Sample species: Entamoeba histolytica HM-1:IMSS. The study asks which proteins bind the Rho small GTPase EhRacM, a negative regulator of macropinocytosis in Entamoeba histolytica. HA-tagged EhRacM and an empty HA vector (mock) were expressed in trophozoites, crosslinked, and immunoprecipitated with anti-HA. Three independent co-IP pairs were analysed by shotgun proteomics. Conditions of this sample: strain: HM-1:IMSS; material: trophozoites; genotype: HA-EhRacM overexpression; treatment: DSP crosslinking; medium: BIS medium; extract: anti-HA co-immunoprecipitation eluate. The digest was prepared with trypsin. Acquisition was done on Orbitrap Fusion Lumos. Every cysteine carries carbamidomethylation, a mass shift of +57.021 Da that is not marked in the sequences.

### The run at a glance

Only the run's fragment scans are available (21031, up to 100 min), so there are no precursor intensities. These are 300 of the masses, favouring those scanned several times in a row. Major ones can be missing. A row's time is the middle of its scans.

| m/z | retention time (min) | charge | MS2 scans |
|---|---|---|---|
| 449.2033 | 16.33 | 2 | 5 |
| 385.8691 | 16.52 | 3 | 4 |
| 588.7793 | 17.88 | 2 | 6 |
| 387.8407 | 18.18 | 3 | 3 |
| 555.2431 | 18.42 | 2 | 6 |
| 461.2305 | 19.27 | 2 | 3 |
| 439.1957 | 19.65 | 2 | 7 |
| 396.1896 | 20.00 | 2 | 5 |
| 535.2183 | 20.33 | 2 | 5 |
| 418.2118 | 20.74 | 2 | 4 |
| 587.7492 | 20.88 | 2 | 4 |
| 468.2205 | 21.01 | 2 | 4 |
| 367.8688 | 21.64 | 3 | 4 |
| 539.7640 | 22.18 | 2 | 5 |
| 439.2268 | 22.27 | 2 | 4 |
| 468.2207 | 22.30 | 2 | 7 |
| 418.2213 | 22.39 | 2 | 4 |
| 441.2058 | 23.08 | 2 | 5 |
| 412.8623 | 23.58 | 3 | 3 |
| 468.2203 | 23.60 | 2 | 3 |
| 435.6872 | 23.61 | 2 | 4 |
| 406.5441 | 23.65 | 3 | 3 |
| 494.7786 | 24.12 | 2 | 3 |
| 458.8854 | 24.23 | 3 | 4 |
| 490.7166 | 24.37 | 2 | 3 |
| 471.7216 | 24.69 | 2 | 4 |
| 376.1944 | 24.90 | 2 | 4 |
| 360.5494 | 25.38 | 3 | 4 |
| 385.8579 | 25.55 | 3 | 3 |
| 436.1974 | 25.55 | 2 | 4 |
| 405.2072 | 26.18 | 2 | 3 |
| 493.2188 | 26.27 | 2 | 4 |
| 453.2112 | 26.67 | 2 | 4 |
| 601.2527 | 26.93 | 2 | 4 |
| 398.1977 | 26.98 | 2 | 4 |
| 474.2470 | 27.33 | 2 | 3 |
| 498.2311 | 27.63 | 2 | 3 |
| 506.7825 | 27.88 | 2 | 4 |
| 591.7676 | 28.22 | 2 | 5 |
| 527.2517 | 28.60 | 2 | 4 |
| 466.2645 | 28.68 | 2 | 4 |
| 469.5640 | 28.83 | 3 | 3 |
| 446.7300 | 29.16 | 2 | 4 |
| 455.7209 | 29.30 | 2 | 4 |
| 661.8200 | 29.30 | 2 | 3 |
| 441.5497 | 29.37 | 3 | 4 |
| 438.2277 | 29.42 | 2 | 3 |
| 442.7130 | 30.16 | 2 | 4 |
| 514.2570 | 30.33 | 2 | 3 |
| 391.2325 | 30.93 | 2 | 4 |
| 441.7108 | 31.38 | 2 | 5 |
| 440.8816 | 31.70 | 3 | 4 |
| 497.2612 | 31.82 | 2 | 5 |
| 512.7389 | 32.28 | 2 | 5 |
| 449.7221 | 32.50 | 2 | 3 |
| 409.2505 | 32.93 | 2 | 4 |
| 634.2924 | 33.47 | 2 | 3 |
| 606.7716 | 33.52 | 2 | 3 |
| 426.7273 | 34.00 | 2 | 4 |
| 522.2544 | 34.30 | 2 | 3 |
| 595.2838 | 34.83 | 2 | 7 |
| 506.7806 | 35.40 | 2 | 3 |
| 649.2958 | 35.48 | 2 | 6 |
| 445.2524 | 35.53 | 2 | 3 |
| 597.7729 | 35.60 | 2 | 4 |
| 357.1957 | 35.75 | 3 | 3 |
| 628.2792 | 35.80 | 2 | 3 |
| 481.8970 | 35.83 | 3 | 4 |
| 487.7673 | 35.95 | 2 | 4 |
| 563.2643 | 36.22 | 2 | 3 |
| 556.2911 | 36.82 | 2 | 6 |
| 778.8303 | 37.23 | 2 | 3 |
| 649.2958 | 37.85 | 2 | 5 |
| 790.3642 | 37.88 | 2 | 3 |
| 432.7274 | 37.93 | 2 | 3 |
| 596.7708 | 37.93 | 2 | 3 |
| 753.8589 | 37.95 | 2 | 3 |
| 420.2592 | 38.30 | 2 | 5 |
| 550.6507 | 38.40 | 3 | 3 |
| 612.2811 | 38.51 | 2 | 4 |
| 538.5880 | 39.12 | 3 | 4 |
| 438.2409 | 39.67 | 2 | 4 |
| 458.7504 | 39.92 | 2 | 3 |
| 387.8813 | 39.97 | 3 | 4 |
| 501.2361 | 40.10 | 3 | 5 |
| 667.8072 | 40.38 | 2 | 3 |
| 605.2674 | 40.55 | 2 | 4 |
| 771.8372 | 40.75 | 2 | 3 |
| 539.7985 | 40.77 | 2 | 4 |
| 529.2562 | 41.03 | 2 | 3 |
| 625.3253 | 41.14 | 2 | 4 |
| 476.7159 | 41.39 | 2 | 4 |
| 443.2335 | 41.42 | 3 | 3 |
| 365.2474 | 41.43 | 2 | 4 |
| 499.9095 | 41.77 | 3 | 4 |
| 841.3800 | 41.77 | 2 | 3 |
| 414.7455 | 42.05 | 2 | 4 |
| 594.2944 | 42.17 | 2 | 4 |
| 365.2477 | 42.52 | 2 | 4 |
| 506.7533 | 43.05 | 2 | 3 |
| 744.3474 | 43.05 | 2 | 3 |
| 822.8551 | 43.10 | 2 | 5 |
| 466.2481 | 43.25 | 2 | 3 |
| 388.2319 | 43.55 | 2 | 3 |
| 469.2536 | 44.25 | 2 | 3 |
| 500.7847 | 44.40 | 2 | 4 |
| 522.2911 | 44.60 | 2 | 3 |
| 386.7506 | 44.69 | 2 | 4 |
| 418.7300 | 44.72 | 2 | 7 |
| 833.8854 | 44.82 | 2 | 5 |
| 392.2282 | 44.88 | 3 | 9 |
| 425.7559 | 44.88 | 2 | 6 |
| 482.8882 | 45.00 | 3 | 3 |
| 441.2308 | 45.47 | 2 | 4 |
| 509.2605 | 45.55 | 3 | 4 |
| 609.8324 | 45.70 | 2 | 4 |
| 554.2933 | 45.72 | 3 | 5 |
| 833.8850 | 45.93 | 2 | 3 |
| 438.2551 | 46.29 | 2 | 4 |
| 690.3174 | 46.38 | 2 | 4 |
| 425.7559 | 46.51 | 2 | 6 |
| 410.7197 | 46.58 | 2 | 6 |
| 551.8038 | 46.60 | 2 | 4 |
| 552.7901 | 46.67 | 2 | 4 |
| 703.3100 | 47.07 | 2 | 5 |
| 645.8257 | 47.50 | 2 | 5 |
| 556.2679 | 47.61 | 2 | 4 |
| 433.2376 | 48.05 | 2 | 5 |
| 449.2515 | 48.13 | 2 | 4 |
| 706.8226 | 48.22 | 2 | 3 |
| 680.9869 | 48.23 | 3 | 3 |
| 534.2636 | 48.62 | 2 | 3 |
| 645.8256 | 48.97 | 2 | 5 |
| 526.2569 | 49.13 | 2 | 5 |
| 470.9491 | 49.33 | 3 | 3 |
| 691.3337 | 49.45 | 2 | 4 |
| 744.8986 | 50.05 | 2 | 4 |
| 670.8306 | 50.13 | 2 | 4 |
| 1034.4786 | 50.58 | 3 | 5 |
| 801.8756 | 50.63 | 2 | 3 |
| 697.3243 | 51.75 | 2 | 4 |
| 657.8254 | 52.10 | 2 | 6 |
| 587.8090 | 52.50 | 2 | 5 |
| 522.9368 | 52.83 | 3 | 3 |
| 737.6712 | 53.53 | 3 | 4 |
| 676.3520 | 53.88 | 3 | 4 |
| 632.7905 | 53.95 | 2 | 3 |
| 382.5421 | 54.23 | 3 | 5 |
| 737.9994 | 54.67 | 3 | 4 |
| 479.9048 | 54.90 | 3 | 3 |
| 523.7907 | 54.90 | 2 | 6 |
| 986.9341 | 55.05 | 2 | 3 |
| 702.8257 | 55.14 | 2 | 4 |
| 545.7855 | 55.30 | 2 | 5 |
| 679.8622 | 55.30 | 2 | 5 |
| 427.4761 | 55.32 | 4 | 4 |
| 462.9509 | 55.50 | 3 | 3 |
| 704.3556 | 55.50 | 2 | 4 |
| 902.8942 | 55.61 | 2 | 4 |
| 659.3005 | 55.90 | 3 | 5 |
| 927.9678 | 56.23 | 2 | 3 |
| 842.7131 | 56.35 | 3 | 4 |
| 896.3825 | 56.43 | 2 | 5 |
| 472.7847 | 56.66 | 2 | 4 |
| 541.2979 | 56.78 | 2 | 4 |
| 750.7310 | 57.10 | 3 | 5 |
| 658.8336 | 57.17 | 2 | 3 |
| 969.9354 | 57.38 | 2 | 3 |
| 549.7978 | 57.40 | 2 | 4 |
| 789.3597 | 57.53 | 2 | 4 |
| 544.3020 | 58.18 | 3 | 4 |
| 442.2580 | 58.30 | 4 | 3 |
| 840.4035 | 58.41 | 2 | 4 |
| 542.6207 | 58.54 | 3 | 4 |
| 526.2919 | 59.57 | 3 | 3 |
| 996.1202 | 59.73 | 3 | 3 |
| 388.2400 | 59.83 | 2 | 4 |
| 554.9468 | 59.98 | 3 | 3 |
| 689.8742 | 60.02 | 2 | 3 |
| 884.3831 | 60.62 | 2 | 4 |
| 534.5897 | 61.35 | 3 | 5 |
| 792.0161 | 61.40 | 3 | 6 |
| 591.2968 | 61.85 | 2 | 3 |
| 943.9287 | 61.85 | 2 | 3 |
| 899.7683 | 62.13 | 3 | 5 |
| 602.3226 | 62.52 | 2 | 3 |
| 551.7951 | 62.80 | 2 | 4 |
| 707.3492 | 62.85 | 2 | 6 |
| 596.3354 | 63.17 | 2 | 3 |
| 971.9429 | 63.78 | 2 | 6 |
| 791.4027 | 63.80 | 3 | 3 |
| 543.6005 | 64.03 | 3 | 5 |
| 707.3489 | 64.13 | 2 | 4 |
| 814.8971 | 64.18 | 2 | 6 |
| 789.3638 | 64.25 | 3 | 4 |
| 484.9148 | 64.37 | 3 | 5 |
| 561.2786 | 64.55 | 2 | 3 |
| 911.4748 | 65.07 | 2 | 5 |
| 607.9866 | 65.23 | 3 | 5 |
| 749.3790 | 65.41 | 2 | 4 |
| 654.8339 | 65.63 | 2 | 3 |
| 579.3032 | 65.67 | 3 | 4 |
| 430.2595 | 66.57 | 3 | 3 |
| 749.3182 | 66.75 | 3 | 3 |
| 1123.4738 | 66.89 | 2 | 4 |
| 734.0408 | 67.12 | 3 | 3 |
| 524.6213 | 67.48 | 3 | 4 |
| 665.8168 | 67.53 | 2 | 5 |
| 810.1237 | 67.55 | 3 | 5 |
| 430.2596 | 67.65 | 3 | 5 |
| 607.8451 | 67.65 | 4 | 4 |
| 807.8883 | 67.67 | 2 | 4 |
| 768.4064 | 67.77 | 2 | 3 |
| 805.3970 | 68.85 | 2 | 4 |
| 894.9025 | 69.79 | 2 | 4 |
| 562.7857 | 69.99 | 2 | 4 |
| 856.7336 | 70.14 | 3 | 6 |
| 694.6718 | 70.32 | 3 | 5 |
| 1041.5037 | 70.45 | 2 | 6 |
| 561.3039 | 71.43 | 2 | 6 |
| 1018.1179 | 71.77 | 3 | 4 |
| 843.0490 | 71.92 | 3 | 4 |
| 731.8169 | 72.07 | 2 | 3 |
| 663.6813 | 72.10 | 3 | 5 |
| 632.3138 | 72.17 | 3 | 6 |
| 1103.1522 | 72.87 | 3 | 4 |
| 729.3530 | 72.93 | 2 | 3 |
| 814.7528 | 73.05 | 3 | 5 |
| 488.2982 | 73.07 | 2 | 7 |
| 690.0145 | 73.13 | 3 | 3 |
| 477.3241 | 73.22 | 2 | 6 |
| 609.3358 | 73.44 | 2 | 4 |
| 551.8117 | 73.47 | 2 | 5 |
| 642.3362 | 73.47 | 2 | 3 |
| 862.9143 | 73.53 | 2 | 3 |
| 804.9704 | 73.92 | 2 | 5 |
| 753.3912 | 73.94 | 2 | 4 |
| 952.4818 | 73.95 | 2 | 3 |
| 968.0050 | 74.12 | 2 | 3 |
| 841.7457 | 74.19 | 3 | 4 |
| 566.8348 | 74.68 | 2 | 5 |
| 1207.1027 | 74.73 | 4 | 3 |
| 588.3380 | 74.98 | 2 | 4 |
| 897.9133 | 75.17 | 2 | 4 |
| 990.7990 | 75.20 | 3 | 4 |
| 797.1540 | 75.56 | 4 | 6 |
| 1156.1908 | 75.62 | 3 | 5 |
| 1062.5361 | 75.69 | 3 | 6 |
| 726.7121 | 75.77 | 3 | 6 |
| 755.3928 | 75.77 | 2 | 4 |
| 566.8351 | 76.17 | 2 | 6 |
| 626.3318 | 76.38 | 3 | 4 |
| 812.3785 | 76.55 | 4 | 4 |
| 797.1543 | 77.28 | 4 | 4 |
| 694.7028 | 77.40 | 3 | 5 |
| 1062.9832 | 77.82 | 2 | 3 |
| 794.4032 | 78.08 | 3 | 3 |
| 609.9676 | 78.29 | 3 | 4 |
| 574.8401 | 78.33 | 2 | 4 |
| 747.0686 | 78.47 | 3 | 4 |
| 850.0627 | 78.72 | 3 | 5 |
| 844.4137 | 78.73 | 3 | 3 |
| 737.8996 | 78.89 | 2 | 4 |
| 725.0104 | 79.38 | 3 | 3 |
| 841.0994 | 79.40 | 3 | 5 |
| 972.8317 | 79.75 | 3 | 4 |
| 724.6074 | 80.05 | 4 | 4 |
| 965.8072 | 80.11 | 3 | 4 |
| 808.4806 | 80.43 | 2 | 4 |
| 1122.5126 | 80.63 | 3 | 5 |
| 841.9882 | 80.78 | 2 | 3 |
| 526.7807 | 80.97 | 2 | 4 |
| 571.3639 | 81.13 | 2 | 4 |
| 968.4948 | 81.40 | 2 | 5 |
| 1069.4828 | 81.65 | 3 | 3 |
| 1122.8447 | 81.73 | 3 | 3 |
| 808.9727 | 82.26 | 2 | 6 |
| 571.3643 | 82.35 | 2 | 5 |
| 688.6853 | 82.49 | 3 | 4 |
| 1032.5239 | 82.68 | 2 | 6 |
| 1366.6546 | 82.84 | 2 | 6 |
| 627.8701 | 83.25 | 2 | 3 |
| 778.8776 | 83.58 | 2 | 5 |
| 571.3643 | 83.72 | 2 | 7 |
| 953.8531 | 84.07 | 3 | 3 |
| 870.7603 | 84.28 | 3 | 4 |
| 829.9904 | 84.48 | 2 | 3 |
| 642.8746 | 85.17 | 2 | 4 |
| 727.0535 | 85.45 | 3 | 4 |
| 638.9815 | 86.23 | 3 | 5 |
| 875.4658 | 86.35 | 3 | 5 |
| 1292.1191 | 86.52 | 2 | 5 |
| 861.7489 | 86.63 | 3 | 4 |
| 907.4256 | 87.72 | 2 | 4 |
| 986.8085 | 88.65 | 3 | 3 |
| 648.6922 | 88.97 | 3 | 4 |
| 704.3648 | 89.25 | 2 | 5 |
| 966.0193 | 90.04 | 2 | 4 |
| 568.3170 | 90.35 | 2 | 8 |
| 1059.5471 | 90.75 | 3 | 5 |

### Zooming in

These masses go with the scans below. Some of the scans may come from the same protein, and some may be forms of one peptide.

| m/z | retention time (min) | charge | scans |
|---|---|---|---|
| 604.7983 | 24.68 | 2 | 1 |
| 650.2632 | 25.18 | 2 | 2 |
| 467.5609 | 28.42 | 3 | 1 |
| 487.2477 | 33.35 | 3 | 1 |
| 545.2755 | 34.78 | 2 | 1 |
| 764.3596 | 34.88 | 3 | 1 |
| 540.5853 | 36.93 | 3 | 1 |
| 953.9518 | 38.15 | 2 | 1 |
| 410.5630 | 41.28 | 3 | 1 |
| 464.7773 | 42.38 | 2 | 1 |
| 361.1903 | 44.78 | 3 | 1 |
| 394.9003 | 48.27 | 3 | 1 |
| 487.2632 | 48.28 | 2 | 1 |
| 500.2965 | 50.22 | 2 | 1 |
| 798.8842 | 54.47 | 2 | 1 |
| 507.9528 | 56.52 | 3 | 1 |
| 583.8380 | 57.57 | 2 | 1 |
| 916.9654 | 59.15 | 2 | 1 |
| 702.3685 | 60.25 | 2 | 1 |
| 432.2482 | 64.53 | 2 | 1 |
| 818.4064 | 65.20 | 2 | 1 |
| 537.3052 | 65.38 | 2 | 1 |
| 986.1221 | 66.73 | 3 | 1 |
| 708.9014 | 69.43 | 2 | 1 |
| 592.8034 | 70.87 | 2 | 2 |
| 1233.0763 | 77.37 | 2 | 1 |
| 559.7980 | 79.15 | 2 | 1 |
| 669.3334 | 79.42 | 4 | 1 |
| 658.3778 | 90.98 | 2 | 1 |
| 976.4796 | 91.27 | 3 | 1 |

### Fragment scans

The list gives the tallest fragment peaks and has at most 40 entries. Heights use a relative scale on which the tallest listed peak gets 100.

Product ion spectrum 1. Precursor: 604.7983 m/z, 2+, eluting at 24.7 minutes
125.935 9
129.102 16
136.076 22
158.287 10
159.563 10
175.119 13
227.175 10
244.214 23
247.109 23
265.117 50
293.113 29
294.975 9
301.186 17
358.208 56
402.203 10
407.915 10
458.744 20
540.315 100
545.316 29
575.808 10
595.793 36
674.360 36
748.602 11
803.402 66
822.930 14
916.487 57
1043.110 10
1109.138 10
Ions assigned: 175.119 y1 +R | 545.316 y4 +QNK | 674.360 y5 +E | 803.402 y6 +E | 402.203 y6(2+) | 916.487 y7 +L | 458.744 y7(2+) | 293.113 b2 +EY | 265.117 a2 | 595.793 parent-H2O(2+) | 136.076 Y immonium
Best hit: EYLEEQNKR, confident, 99%

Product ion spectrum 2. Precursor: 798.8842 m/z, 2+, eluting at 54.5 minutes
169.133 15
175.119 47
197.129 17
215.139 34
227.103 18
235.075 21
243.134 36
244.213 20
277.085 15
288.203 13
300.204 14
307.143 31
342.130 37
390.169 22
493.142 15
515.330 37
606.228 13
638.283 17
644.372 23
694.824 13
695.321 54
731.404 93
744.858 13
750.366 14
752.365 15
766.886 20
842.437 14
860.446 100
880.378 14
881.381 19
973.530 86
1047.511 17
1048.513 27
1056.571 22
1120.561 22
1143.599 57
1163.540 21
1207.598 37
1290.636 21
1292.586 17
Ions assigned: 175.119 y1 +R | 288.203 y2 +I | 515.330 y5 +GGL | 644.372 y6 +E | 731.404 y7 +S | 860.446 y8 +E | 973.530 y9 +L | 1120.561 y10 +M(ox) | 1207.598 y11 +S | 243.134 b2 +IE | 390.169 b3 +M(ox) | 842.437 y8-H2O | 1056.571 y10-CH4SO | 1143.599 y11-CH4SO | 1290.636 y12-CH4SO | 606.228 b5-H2O | 215.139 a2 | 766.886 parent-CH4SO(2+) | 235.075 int M(ox)S | 277.085 int EM(ox)
Best hit: IEM(ox)SM(ox)LESEGGLIR, confident, 99%

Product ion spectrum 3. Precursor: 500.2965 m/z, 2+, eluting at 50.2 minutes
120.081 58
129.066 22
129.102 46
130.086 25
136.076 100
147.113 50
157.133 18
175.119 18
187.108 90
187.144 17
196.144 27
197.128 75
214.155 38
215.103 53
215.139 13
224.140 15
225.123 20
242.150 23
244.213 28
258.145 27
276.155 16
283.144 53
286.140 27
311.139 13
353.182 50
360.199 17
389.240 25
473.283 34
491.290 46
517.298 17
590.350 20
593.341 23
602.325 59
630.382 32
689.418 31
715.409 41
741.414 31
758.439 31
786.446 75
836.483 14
Ions assigned: 147.113 y1 +K | 276.155 y2 +E | 389.240 y3 +L | 517.298 y4 +Q | 630.382 y5 +L | 758.439 y6 +Q | 242.150 b2 +QI | 129.102 y1-H2O | 130.086 y1-NH3 | 258.145 y2-H2O | 741.414 y6-NH3 | 224.140 b2-H2O | 225.123 b2-NH3 | 353.182 b3-NH3 | 593.341 b5-H2O | 214.155 a2 | 491.290 parent-H2O(2+)
Best hit: QIQLQLEK, confident, 99%
Likely interfering peptide: DVALEIANR, 2+, precursor 500.78. Ions: 175.119 y1 | 215.103 b2 | 286.140 b3 | 360.199 y3 | 473.283 y4 | 602.325 y5 | 715.409 y6 | 786.446 y7

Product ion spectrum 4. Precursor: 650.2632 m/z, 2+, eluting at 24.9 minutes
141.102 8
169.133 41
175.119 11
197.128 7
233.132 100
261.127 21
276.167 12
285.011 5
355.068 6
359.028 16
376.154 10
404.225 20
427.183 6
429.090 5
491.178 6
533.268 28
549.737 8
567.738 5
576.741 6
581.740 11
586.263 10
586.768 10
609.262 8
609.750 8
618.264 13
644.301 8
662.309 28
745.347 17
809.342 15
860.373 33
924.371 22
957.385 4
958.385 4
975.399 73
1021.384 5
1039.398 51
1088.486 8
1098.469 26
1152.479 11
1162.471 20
Ions assigned: 175.119 y1 +R | 276.167 y2 +T | 404.225 y3 +Q | 533.268 y4 +E | 662.309 y5 +E | 809.342 y6 +M(ox) | 924.371 y7 +D | 1039.398 y8 +D | 1152.479 y9 +L | 576.741 y9(2+) | 261.127 b2 +M(ox)L | 376.154 b3 +D | 491.178 b4 +D | 644.301 y5-H2O | 745.347 y6-CH4SO | 860.373 y7-CH4SO | 975.399 y8-CH4SO | 1021.384 y8-H2O | 1088.486 y9-CH4SO | 567.738 y9-H2O(2+) | 197.128 b2-CH4SO | 427.183 b4-CH4SO | 233.132 a2 | 618.264 parent-CH4SO(2+)
Best hit: M(ox)LDDM(ox)EEQTR, confident, 99%

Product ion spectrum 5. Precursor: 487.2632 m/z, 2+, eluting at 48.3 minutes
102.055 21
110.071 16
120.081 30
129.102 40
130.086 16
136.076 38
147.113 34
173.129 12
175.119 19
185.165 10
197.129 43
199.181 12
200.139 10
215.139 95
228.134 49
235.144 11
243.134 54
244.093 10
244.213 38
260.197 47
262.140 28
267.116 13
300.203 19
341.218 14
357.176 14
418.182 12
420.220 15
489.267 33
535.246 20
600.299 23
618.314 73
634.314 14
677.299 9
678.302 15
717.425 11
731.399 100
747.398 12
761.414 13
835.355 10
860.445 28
Ions assigned: 147.113 y1 +K | 262.140 y2 +D | 489.267 y4 +NI | 618.314 y5 +E | 731.399 y6 +L | 243.134 b2 +EL | 129.102 y1-H2O | 130.086 y1-NH3 | 600.299 y5-H2O | 102.055 a1 | 215.139 a2 | 200.139 int NI-CO | 228.134 int NI | 244.093 int EN | 357.176 int LEN
Best hit: ELLENIDK, confident, 99%

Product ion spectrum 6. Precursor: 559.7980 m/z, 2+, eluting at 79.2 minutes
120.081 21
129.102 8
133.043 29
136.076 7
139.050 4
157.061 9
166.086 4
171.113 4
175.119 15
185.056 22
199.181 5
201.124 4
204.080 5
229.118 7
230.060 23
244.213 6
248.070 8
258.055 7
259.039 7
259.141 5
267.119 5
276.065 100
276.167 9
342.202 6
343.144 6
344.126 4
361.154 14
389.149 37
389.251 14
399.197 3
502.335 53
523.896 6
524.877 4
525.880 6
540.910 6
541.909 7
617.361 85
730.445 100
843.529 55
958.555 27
Ions assigned: 175.119 y1 +R | 276.167 y2 +T | 389.251 y3 +L | 502.335 y4 +L | 617.361 y5 +D | 730.445 y6 +I | 843.529 y7 +I | 958.555 y8 +D | 276.065 b2 +CD | 389.149 b3 +I | 259.141 y2-NH3 | 258.055 b2-H2O | 133.043 a1 | 248.070 a2 | 361.154 a3 | 201.124 int DI-CO | 229.118 int DI | 342.202 int DII
Best hit: CDIIDLLTR, confident, 99%

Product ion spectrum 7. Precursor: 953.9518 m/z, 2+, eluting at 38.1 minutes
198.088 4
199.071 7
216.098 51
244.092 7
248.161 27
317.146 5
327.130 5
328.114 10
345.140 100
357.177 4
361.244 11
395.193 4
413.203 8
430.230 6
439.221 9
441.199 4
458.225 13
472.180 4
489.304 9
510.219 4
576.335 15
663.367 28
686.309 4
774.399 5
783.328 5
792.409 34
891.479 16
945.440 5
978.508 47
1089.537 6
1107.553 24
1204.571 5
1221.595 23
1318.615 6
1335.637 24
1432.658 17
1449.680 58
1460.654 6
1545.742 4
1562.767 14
Ions assigned: 248.161 y2 +TK | 361.244 y3 +I | 489.304 y4 +Q | 576.335 y5 +S | 663.367 y6 +S | 792.409 y7 +E | 891.479 y8 +V | 978.508 y9 +S | 1107.553 y10 +E | 1221.595 y11 +N | 1335.637 y12 +N | 1449.680 y13 +N | 1562.767 y14 +I | 216.098 b2 +TN | 345.140 b3 +E | 458.225 b4 +I | 686.309 b6 +NN | 774.399 y7-H2O | 1089.537 y10-H2O | 1204.571 y11-NH3 | 1318.615 y12-NH3 | 1432.658 y13-NH3 | 1545.742 y14-NH3 | 198.088 b2-H2O | 199.071 b2-NH3 | 327.130 b3-H2O | 328.114 b3-NH3 | 441.199 b4-NH3 | 783.328 b7-NH3 | 317.146 a3 | 430.230 a4 | 945.440 parent-NH3(2+) | 244.092 int NE | 357.177 int NEI | 472.180 int NNNE
Best hit: TNEINNNESVESSQITK, confident, 99%

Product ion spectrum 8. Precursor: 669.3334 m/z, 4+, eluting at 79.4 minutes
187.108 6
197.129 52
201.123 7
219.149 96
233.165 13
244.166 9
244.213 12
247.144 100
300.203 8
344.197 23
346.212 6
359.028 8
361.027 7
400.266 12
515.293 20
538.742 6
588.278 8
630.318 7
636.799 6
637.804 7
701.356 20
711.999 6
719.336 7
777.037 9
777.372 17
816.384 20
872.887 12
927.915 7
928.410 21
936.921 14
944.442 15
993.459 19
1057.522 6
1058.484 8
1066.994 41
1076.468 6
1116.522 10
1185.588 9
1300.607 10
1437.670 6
Ions assigned: 244.166 y2 +PK | 400.266 y3 +R | 515.293 y4 +D | 630.318 y5 +D | 701.356 y6 +A | 816.384 y7 +D | 944.442 y8 +Q | 1057.522 y9 +L | 1185.588 y10 +Q | 1300.607 y11 +D | 1437.670 y12 +H | 719.336 y12(2+) | 872.887 y14(2+) +CF | 936.921 y15(2+) +Q | 993.459 y16(2+) +I | 1066.994 y17(2+) +F | 1116.522 y18(2+) +V | 777.037 y19(3+) +P | 247.144 b2 +VF | 346.212 b3 +V | 927.915 y15-H2O(2+) | 928.410 y15-NH3(2+) | 1058.484 y17-NH3(2+) | 219.149 a2 | 197.129 int VP | 344.197 int FVP | 777.372 y19(3+) 13C
Best hit: VFVPVFIQCFHDQLQDADDRPK, confident, 99%

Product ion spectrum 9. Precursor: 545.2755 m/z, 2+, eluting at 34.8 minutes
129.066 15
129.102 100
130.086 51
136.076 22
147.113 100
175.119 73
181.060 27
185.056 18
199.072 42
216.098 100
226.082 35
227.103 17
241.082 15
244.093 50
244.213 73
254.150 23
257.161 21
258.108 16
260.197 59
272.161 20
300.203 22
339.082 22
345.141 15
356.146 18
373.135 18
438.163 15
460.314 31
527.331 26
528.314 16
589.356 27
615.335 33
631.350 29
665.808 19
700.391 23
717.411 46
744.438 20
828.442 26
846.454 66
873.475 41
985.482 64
Ions assigned: 147.113 y1 +K | 260.197 y2 +I | 460.314 y4 +SI | 589.356 y5 +E | 717.411 y6 +Q | 846.454 y7 +E | 244.093 b2 +NE | 373.135 b3 +E | 129.102 y1-H2O | 130.086 y1-NH3 | 700.391 y6-NH3 | 828.442 y7-H2O | 226.082 b2-H2O | 216.098 a2 | 345.141 a3 | 258.108 int EQ
Best hit: NEEQESIIK, confident, 99%

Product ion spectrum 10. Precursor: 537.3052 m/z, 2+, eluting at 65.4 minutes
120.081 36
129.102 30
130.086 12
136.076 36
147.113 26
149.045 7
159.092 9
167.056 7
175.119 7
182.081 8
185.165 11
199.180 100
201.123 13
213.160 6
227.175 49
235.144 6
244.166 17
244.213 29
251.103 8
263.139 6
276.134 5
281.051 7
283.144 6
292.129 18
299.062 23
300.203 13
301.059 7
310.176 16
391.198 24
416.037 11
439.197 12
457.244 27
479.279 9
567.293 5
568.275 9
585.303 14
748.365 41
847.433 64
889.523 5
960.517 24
Ions assigned: 147.113 y1 +K | 310.176 y2 +Y | 457.244 y3 +F | 585.303 y4 +Q | 748.365 y5 +Y | 847.433 y6 +V | 960.517 y7 +L | 227.175 b2 +IL | 129.102 y1-H2O | 130.086 y1-NH3 | 567.293 y4-H2O | 568.275 y4-NH3 | 199.180 a2 | 185.165 int LV-CO | 213.160 int LV | 235.144 int VY-CO | 263.139 int VY | 276.134 int QF | 292.129 int YQ | 391.198 int VYQ | 439.197 int YQF | 120.081 F immonium | 136.076 Y immonium
Best hit: ILVYQFYK, confident, 99%

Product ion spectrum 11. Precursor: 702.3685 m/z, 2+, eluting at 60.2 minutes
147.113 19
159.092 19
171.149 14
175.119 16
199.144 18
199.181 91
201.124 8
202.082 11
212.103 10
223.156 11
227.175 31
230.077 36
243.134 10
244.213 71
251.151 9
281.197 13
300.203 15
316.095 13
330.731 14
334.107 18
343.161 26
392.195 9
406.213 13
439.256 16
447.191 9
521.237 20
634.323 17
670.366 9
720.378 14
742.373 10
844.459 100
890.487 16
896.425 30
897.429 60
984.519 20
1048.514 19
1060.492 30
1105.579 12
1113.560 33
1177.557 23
Ions assigned: 147.113 y1 +K | 406.213 y3 +CV | 521.237 y4 +D | 634.323 y5 +L | 844.459 y7 +PL | 1048.514 y9 +GM(ox) | 1177.557 y10 +E | 227.175 b2 +II | 984.519 y9-CH4SO | 1113.560 y10-CH4SO | 199.181 a2 | 670.366 parent-CH4SO(2+) | 316.095 int EGM(ox)-H2O | 334.107 int EGM(ox) | 439.256 int PLLD | 447.191 int IEGM(ox)
Best hit: IIEGM(ox)PLLDCVK, confident, 99%

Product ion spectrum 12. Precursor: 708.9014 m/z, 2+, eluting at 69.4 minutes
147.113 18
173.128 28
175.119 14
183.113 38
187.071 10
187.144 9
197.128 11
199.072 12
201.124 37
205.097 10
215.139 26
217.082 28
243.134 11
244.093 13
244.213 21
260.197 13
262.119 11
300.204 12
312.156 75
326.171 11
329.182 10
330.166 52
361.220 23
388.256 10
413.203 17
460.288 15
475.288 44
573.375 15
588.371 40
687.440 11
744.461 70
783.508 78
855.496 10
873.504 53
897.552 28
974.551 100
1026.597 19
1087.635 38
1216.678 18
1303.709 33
Ions assigned: 147.113 y1 +K | 260.197 y2 +L | 388.256 y3 +Q | 475.288 y4 +S | 588.371 y5 +L | 687.440 y6 +V | 744.461 y7 +G | 873.504 y8 +E | 974.551 y9 +T | 1087.635 y10 +L | 1216.678 y11 +E | 1303.709 y12 +S | 201.124 b2 +IS | 330.166 b3 +E | 855.496 y8-H2O | 183.113 b2-H2O | 312.156 b3-H2O | 173.128 a2 | 187.071 int EG | 187.144 int LT-CO | 197.128 int LT-H2O | 199.072 int SE-H2O | 215.139 int LT | 217.082 int SE | 243.134 int EL | 329.182 int LSQ
Best hit: ISELTEGVLSQLK, confident, 99%

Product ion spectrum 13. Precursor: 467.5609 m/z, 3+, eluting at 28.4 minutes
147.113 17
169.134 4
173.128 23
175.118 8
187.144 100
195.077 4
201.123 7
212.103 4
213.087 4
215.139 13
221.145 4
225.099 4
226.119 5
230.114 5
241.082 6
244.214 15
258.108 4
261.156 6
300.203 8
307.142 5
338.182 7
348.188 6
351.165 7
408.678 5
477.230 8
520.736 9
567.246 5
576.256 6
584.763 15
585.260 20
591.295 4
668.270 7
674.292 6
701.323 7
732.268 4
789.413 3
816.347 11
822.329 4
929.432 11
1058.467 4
Ions assigned: 147.113 y1 +K | 261.156 y2 +N | 348.188 y3 +S | 477.230 y4 +E | 701.323 y6 +SH | 351.165 y6(2+) | 816.347 y7 +D | 408.678 y7(2+) | 929.432 y8 +L | 1058.467 y9 +E | 215.139 b2 +TI | 230.114 y4-H2O(2+) | 520.736 y9-H2O(2+) | 584.763 y10-H2O(2+) | 585.260 y10-NH3(2+) | 187.144 a2 | 225.099 int SH | 258.108 int QE
Best hit: TIQELDSHESNK, confident, 99%

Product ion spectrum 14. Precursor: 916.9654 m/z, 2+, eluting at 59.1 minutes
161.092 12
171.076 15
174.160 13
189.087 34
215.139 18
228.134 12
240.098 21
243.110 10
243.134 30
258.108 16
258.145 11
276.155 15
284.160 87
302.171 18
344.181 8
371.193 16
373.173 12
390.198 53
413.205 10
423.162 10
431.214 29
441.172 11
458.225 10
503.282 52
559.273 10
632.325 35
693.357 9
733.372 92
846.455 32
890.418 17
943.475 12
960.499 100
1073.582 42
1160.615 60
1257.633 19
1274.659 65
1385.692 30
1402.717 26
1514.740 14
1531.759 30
Ions assigned: 276.155 y2 +EK | 390.198 y3 +N | 503.282 y4 +L | 632.325 y5 +E | 733.372 y6 +T | 846.455 y7 +I | 960.499 y8 +N | 1073.582 y9 +I | 1160.615 y10 +S | 1274.659 y11 +N | 1402.717 y12 +Q | 1531.759 y13 +E | 189.087 b2 +ST | 302.171 b3 +I | 431.214 b4 +E | 559.273 b5 +Q | 258.145 y2-H2O | 373.173 y3-NH3 | 943.475 y8-NH3 | 1257.633 y11-NH3 | 1385.692 y12-NH3 | 1514.740 y13-NH3 | 171.076 b2-H2O | 284.160 b3-H2O | 413.205 b4-H2O | 161.092 a2 | 215.139 int TI | 228.134 int IN | 240.098 int EQ-H2O | 243.110 int QN | 243.134 int IE | 258.108 int EQ | 344.181 int TIE | 371.193 int IEQ | 458.225 int NITE
Best hit: STIEQNSINITELNEK, confident, 99%

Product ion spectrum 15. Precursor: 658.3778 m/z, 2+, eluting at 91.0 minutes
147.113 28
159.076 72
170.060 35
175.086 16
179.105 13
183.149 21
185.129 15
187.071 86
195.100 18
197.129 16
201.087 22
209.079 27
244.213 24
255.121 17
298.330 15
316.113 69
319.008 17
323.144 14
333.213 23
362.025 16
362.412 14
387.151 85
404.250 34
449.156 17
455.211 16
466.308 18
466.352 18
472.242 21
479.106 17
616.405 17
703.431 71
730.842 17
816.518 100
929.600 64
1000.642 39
Ions assigned: 147.113 y1 +K | 404.250 y3 +KE | 1000.642 y8 | 187.071 b2 +GE | 316.113 b3 +E | 159.076 a2
Best hit: GEEIIKEIKEK, probable, 90%

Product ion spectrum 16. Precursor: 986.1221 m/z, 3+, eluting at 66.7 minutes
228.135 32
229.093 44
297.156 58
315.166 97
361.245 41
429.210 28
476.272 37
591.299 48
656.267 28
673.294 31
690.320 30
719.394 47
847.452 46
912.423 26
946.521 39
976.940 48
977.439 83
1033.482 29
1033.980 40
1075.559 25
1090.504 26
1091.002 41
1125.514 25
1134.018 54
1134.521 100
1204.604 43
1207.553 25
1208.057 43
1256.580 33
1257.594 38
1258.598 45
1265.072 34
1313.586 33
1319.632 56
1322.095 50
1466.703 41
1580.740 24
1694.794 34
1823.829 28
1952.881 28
Ions assigned: 361.245 y3 +TIK | 476.272 y4 +D | 591.299 y5 +D | 719.394 y6 +K | 847.452 y7 +Q | 946.521 y8 +V | 1075.559 y9 +E | 1204.604 y10 +E | 1319.632 y11 +D | 1466.703 y12 +F | 1580.740 y13 +N | 1694.794 y14 +N | 1823.829 y15 +E | 912.423 y15(2+) | 1952.881 y16 +E | 976.940 y16(2+) | 1033.482 y17(2+) +I | 1090.504 y18(2+) +N | 1134.018 y19(2+) +S | 1207.553 y20(2+) +F | 315.166 b3 +NSL | 429.210 b4 +N | 690.320 b6 +NF | 1125.514 y19-NH3(2+) | 297.156 b3-H2O | 673.294 b6-NH3 | 228.135 int LN | 229.093 int NN | 977.439 y16(2+) 13C | 1033.980 y17(2+) 13C | 1091.002 y18(2+) 13C | 1134.521 y19(2+) 13C | 1208.057 y20(2+) 13C
Best hit: NSLNNFSNIEENNFDEEVQKDDTIK, confident, 99%

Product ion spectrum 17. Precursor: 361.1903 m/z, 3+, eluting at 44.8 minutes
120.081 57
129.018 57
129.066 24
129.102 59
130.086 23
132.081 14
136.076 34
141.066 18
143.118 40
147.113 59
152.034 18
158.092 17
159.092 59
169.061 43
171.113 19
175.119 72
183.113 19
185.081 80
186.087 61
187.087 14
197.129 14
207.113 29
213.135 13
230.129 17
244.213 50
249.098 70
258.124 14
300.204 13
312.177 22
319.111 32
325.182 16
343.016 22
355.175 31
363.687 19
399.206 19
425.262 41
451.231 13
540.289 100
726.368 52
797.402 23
Ions assigned: 175.119 y1 +R | 312.177 y2 +H | 425.262 y3 +L | 213.135 y3(2+) | 540.289 y4 +D | 726.368 y5 +W | 363.687 y5(2+) | 797.402 y6 +A | 399.206 y6(2+) | 186.087 b2 +GQ | 355.175 y5-NH3(2+) | 169.061 b2-NH3 | 158.092 a2 | 143.118 int VA-CO | 171.113 int VA | 230.129 int AW-CO | 258.124 int AW | 159.092 W immonium
Best hit: GQVAWDLHR, confident, 99%

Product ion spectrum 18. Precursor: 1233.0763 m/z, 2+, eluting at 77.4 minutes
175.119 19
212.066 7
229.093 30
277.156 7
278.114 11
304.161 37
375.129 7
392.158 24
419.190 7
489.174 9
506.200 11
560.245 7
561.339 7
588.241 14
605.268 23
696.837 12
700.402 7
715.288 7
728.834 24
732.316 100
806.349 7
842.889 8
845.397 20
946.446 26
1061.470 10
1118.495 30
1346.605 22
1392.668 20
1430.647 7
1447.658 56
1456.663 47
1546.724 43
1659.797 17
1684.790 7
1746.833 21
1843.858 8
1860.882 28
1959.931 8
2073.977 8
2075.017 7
Ions assigned: 175.119 y1 +R | 304.161 y2 +E | 419.190 y3 +D | 732.316 y6 +PSE | 845.397 y7 +L | 946.446 y8 +T | 1061.470 y9 +D | 1118.495 y10 +G | 1346.605 y12 +DL | 1447.658 y13 +T | 1546.724 y14 +V | 1659.797 y15 +L | 1746.833 y16 +S | 1860.882 y17 +N | 1959.931 y18 +V | 2073.977 y19 +N | 229.093 b2 +NN | 392.158 b3 +Y | 506.200 b4 +N | 605.268 b5 +V | 806.349 b7 +NS | 715.288 y6-NH3 | 1843.858 y17-NH3 | 212.066 b2-NH3 | 375.129 b3-NH3 | 489.174 b4-NH3 | 588.241 b5-NH3 | 278.114 int NY
Best hit: NNYNVNSLVTDLGDTLPSEDER, confident, 99%

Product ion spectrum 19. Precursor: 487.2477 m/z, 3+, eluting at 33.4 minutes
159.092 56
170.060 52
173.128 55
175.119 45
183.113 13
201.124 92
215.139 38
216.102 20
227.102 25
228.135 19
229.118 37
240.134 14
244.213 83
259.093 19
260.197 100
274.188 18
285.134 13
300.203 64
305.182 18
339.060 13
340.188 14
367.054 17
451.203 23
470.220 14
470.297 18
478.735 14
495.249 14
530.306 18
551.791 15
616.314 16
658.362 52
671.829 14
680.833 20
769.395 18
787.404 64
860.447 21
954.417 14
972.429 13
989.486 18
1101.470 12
Ions assigned: 260.197 y2 +IK | 860.447 y7 | 989.486 y8 +E | 495.249 y8(2+) | 551.791 y9(2+) +L | 616.314 y10(2+) +E | 680.833 y11(2+) +E | 229.118 b2 +VE | 671.829 y11-H2O(2+) | 201.124 a2
Best hit: VEELENEKNDIK, confident, 99%

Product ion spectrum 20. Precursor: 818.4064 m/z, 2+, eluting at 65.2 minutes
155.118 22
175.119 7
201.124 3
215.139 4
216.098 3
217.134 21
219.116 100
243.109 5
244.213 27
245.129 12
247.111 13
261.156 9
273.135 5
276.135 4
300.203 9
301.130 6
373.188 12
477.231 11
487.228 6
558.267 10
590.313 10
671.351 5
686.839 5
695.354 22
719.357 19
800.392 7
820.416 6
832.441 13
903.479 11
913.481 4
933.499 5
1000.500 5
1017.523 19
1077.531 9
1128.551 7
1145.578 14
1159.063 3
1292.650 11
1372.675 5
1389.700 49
Ions assigned: 261.156 y2 +NK | 477.231 y4 +SE | 590.313 y5 +L | 719.357 y6 +E | 832.441 y7 +I | 903.479 y8 +A | 1017.523 y9 +N | 1145.578 y10 +Q | 1292.650 y11 +F | 1389.700 y12 +P | 695.354 y12(2+) | 247.111 b2 +M(ox)V | 1000.500 y9-NH3 | 1128.551 y10-NH3 | 1372.675 y12-NH3 | 686.839 y12-NH3(2+) | 219.116 a2 | 201.124 int LS | 217.134 int PF-CO | 243.109 int QN | 245.129 int PF | 276.135 int FQ | 373.188 int PFQ | 487.228 int PFQN | 558.267 int PFQNA | 671.351 int PFQNAI
Best hit: M(ox)VPFQNAIELSENK, confident, 99%

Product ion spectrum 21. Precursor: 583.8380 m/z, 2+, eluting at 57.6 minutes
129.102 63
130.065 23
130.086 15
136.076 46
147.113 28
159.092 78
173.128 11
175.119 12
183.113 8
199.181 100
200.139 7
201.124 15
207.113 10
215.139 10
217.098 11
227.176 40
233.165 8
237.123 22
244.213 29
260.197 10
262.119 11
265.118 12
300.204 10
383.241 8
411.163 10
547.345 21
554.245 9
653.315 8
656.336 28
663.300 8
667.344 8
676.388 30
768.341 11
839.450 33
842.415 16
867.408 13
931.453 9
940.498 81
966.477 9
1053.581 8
Ions assigned: 147.113 y1 +K | 260.197 y2 +L | 547.345 y5 +STV | 676.388 y6 +E | 839.450 y7 +Y | 940.498 y8 +T | 1053.581 y9 +L | 227.176 b2 +LL | 129.102 y1-H2O | 130.086 y1-NH3 | 199.181 a2 | 173.128 int TV-CO | 183.113 int TV-H2O | 201.124 int TV | 215.139 int LT | 237.123 int TY-CO | 265.118 int TY | 136.076 Y immonium
Best hit: LLTYESTVLK, confident, 99%

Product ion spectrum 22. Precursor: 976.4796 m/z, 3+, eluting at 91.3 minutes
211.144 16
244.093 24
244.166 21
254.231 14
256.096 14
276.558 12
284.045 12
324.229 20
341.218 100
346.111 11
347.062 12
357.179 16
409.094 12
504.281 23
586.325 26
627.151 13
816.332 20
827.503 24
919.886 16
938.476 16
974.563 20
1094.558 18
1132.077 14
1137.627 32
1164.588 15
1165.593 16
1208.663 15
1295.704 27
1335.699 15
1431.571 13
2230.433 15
Ions assigned: 244.166 y2 +PK | 341.218 y3 +P | 504.281 y4 +Y | 827.503 y7 +PIL | 974.563 y8 +F | 1137.627 y9 +Y | 1208.663 y10 +A | 1295.704 y11 +S | 244.093 b2 +NE | 357.179 b3 +I | 816.332 b8 | 211.144 int PL | 324.229 int PLL | 586.325 int PLLFD
Best hit: NEIDADSAPLLFDCASAYFPILYPPK, probable, 90%

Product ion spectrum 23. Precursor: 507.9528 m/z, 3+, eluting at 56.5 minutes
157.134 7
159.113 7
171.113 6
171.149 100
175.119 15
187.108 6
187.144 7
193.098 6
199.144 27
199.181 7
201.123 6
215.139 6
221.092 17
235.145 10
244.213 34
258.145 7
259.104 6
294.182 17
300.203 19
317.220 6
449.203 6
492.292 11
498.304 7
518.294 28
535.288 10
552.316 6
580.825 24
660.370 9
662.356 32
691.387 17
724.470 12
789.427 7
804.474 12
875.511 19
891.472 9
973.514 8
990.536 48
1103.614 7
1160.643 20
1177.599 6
Ions assigned: 535.288 y4 | 691.387 y5 +R | 804.474 y6 +I | 875.511 y7 +A | 990.536 y8 +D | 1103.614 y9 +I | 552.316 y9(2+) | 1160.643 y10 +G | 580.825 y10(2+) | 662.356 y11(2+) +Y | 199.144 b2 +VV | 258.145 y2-NH3 | 973.514 y8-NH3 | 171.149 a2 | 171.113 int GI | 193.098 int YG-CO | 221.092 int YG | 449.203 int YGID
Best hit: VVYGIDAIRPYQK, confident, 99%

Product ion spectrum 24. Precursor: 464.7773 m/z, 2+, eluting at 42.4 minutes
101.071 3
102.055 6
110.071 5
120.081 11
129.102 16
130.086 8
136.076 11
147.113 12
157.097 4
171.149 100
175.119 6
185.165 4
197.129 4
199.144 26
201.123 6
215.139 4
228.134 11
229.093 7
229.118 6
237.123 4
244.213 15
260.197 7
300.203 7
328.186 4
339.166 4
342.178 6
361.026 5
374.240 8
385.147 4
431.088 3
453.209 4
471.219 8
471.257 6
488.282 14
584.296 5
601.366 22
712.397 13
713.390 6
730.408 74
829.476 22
Ions assigned: 147.113 y1 +K | 260.197 y2 +L | 374.240 y3 +N | 488.282 y4 +N | 601.366 y5 +I | 730.408 y6 +E | 829.476 y7 +V | 199.144 b2 +VV | 328.186 b3 +E | 129.102 y1-H2O | 130.086 y1-NH3 | 471.257 y4-NH3 | 712.397 y6-H2O | 171.149 a2 | 201.123 int VE-CO | 228.134 int IN | 229.093 int NN | 229.118 int VE | 342.178 int INN | 471.219 int EINN | 102.055 E immonium
Best hit: VVEINNLK, confident, 99%

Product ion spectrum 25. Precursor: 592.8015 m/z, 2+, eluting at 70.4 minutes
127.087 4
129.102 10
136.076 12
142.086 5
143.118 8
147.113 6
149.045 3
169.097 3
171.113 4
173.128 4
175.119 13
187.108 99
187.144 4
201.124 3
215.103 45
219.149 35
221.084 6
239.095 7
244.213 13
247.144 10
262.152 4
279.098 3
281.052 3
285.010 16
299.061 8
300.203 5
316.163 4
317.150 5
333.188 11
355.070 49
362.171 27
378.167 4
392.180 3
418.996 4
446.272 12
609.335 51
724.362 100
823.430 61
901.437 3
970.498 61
Ions assigned: 175.119 y1 +R | 262.152 y2 +S | 333.188 y3 +A | 446.272 y4 +L | 609.335 y5 +Y | 724.362 y6 +D | 823.430 y7 +V | 970.498 y8 +F | 215.103 b2 +DV | 362.171 b3 +F | 316.163 y3-NH3 | 187.108 a2 | 219.149 int VF-CO | 247.144 int VF | 279.098 int DY | 378.167 int VDY | 392.180 int DYL | 136.076 Y immonium
Best hit: DVFVDYLASR, confident, 99%

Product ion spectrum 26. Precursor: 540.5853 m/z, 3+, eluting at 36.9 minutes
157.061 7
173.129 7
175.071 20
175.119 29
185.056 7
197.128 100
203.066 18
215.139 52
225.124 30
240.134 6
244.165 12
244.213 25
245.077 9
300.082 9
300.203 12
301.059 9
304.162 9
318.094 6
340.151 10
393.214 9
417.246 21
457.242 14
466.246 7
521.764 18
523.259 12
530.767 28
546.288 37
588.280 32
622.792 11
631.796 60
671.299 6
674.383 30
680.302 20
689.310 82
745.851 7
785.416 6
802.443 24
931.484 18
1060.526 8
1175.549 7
Ions assigned: 175.119 y1 +R | 304.162 y2 +E | 417.246 y3 +L | 546.288 y4 +E | 674.383 y5 +K | 802.443 y6 +Q | 931.484 y7 +E | 466.246 y7(2+) | 1060.526 y8 +E | 530.767 y8(2+) | 1175.549 y9 +D | 588.280 y9(2+) | 631.796 y10(2+) +S | 689.310 y11(2+) +D | 745.851 y12(2+) +L | 785.416 y6-NH3 | 393.214 y6-NH3(2+) | 457.242 y7-H2O(2+) | 521.764 y8-H2O(2+) | 622.792 y10-H2O(2+) | 680.302 y11-H2O(2+) | 225.124 b2-H2O | 340.151 b3-H2O | 215.139 a2 | 175.071 int DS-CO | 185.056 int DS-H2O | 203.066 int DS | 245.077 int DE | 300.082 int DSD-H2O | 318.094 int DSD
Best hit: ELDSDEEQKELER, confident, 99%

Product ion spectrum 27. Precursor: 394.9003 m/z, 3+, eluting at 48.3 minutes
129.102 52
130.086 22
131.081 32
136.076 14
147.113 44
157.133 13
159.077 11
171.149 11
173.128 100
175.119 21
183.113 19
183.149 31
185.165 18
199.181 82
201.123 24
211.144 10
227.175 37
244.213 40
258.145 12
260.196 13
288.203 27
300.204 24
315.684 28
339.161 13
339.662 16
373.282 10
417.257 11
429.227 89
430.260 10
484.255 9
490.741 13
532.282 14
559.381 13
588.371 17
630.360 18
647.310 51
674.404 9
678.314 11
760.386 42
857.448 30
Ions assigned: 175.119 y1 +R | 417.257 y3 +NK | 532.282 y4 +D | 647.310 y5 +D | 857.448 y7 +PL | 429.227 y7(2+) | 227.175 b2 +LL | 199.181 a2
Best hit: LLVPLDDNKR, confident, 99%

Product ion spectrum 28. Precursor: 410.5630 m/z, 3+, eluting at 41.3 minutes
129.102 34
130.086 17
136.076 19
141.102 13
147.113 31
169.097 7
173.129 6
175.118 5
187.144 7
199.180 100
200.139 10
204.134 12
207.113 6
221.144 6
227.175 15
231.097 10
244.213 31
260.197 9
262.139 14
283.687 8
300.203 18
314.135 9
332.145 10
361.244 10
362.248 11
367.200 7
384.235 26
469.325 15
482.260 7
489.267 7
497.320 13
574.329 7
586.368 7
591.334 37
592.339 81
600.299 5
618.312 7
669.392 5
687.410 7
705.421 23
Compared with scan 5, this peptide measures about 256.16 Da heavier. The peaks in common include scan 5's y1, y2, y4 and y5.
Ions assigned: 147.113 y1 +K | 262.139 y2 +D | 489.267 y4 +NI | 618.312 y5 +E | 129.102 y1-H2O | 130.086 y1-NH3 | 600.299 y5-H2O | 482.260 b4-NH3
Best hit: QKELLENIDK, probable, 90%

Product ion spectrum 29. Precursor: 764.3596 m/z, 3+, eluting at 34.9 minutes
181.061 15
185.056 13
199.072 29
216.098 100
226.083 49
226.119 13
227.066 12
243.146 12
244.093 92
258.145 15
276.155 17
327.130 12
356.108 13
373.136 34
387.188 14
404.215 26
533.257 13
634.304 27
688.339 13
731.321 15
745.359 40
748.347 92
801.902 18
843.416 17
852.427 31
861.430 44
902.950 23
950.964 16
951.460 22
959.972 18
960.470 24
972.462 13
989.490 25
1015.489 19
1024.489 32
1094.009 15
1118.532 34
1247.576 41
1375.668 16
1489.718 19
Ions assigned: 276.155 y2 +EK | 404.215 y3 +Q | 533.257 y4 +E | 634.304 y5 +T | 748.347 y6 +N | 861.430 y7 +I | 989.490 y8 +Q | 1118.532 y9 +E | 1247.576 y10 +E | 1375.668 y11 +K | 688.339 y11(2+) | 1489.718 y12 +N | 745.359 y12(2+) | 801.902 y13(2+) +I | 852.427 y14(2+) +T | 902.950 y15(2+) +T | 959.972 y16(2+) +N | 1024.489 y17(2+) +E | 244.093 b2 +NE | 373.136 b3 +E | 258.145 y2-H2O | 387.188 y3-NH3 | 731.321 y6-NH3 | 843.416 y7-H2O | 972.462 y8-NH3 | 950.964 y16-H2O(2+) | 951.460 y16-NH3(2+) | 1015.489 y17-H2O(2+) | 226.083 b2-H2O | 227.066 b2-NH3 | 356.108 b3-NH3 | 216.098 a2 | 243.146 int NK | 960.470 y16(2+) 13C
Best hit: NEENTTINKEEQINTEQEK, confident, 99%

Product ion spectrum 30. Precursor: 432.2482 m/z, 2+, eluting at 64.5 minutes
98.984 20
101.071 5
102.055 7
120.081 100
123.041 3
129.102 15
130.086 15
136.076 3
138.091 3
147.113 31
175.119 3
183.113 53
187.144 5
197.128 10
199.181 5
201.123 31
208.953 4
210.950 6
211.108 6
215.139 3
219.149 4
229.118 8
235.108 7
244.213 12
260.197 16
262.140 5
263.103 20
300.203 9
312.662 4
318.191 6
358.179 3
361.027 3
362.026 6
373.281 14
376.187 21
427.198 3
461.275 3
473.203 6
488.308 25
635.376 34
Ions assigned: 147.113 y1 +K | 260.197 y2 +I | 373.281 y3 +L | 488.308 y4 +D | 635.376 y5 +F | 318.191 y5(2+) | 229.118 b2 +EV | 376.187 b3 +F | 129.102 y1-H2O | 130.086 y1-NH3 | 211.108 b2-H2O | 358.179 b3-H2O | 473.203 b4-H2O | 102.055 a1 | 201.123 a2 | 235.108 int FD-CO | 263.103 int FD | 120.081 F immonium
Best hit: EVFDLIK, probable, 95%

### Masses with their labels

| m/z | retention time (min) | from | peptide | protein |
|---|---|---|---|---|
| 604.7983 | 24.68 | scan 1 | EYLEEQNKR | Uncharacterized protein (C4M324) |
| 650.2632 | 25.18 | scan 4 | M(ox)LDDM(ox)EEQTR | Uncharacterized protein (C4M324) |
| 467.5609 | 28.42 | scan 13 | TIQELDSHESNK | MMS19 nucleotide excision repair protein (C4M9W4) |
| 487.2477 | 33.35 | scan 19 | VEELENEKNDIK | Uncharacterized protein (C4M324) |
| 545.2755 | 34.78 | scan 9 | NEEQESIIK | Uncharacterized protein (C4M324) |
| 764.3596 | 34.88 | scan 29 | NEENTTINKEEQINTEQEK | Uncharacterized protein (C4M324) |
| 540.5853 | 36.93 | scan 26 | ELDSDEEQKELER | Uncharacterized protein (C4M324) |
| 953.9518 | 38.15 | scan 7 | TNEINNNESVESSQITK | Uncharacterized protein (C4M324) |
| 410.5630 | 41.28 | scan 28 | QKELLENIDK | Uncharacterized protein (C4M324) |
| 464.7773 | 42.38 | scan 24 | VVEINNLK | Uncharacterized protein (C4M324) |
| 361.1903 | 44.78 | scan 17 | GQVAWDLHR | MMS19 nucleotide excision repair protein (C4M9W4) |
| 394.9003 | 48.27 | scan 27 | LLVPLDDNKR | MMS19 nucleotide excision repair protein (C4M9W4) |
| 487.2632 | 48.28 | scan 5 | ELLENIDK | Uncharacterized protein (C4M324) |
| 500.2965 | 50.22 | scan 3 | QIQLQLEK | Uncharacterized protein (C4M324) |
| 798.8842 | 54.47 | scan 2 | IEM(ox)SM(ox)LESEGGLIR | Uncharacterized protein (C4M324) |
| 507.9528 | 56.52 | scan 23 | VVYGIDAIRPYQK | MMS19 nucleotide excision repair protein (C4M9W4) |
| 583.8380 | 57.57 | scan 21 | LLTYESTVLK | MMS19 nucleotide excision repair protein (C4M9W4) |
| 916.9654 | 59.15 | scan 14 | STIEQNSINITELNEK | Uncharacterized protein (C4M324) |
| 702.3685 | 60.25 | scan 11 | IIEGM(ox)PLLDCVK | MMS19 nucleotide excision repair protein (C4M9W4) |
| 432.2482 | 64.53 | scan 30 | EVFDLIK | MMS19 nucleotide excision repair protein (C4M9W4) |
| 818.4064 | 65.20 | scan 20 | M(ox)VPFQNAIELSENK | MMS19 nucleotide excision repair protein (C4M9W4) |
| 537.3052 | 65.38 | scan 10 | ILVYQFYK | MMS19 nucleotide excision repair protein (C4M9W4) |
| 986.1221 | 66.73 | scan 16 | NSLNNFSNIEENNFDEEVQKDDTIK | Uncharacterized protein (C4M324) |
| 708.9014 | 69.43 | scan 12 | ISELTEGVLSQLK | MMS19 nucleotide excision repair protein (C4M9W4) |
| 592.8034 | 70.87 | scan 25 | DVFVDYLASR | MMS19 nucleotide excision repair protein (C4M9W4) |
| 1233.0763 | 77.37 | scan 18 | NNYNVNSLVTDLGDTLPSEDER | MMS19 nucleotide excision repair protein (C4M9W4) |
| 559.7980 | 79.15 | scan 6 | CDIIDLLTR | MMS19 nucleotide excision repair protein (C4M9W4) |
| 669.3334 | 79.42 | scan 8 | VFVPVFIQCFHDQLQDADDRPK | MMS19 nucleotide excision repair protein (C4M9W4) |
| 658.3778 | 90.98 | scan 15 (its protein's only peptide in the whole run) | GEEIIKEIKEK | Protein kinase domain-containing protein (C4M1X6) (rests on one peptide) |
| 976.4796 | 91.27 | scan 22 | NEIDADSAPLLFDCASAYFPILYPPK | MMS19 nucleotide excision repair protein (C4M9W4) |

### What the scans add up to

- Scans 1, 2, 3, 4, 5, 7, 9, 14, 16, 19, 24, 26, 28 and 29: 14 peptides of Uncharacterized protein (EHI_025370, C4M324). These scans cover residues 72-79, 101-126, 138-149, 152-160, 172-180, 290-299, 364-382, 389-405, 407-427, 531-555 and 576-589 of its 831 residues.
- Scans 6, 8, 10, 11, 12, 13, 17, 18, 20, 21, 22, 23, 25, 27 and 30: 15 peptides of MMS19 nucleotide excision repair protein (EHI_129310, C4M9W4). These scans cover residues 31-52, 76-85, 133-140, 170-176, 182-207, 354-375, 392-412, 442-455, 575-587, 653-664, 741-750, 813-821, 824-836 and 842-851 of its 868 residues.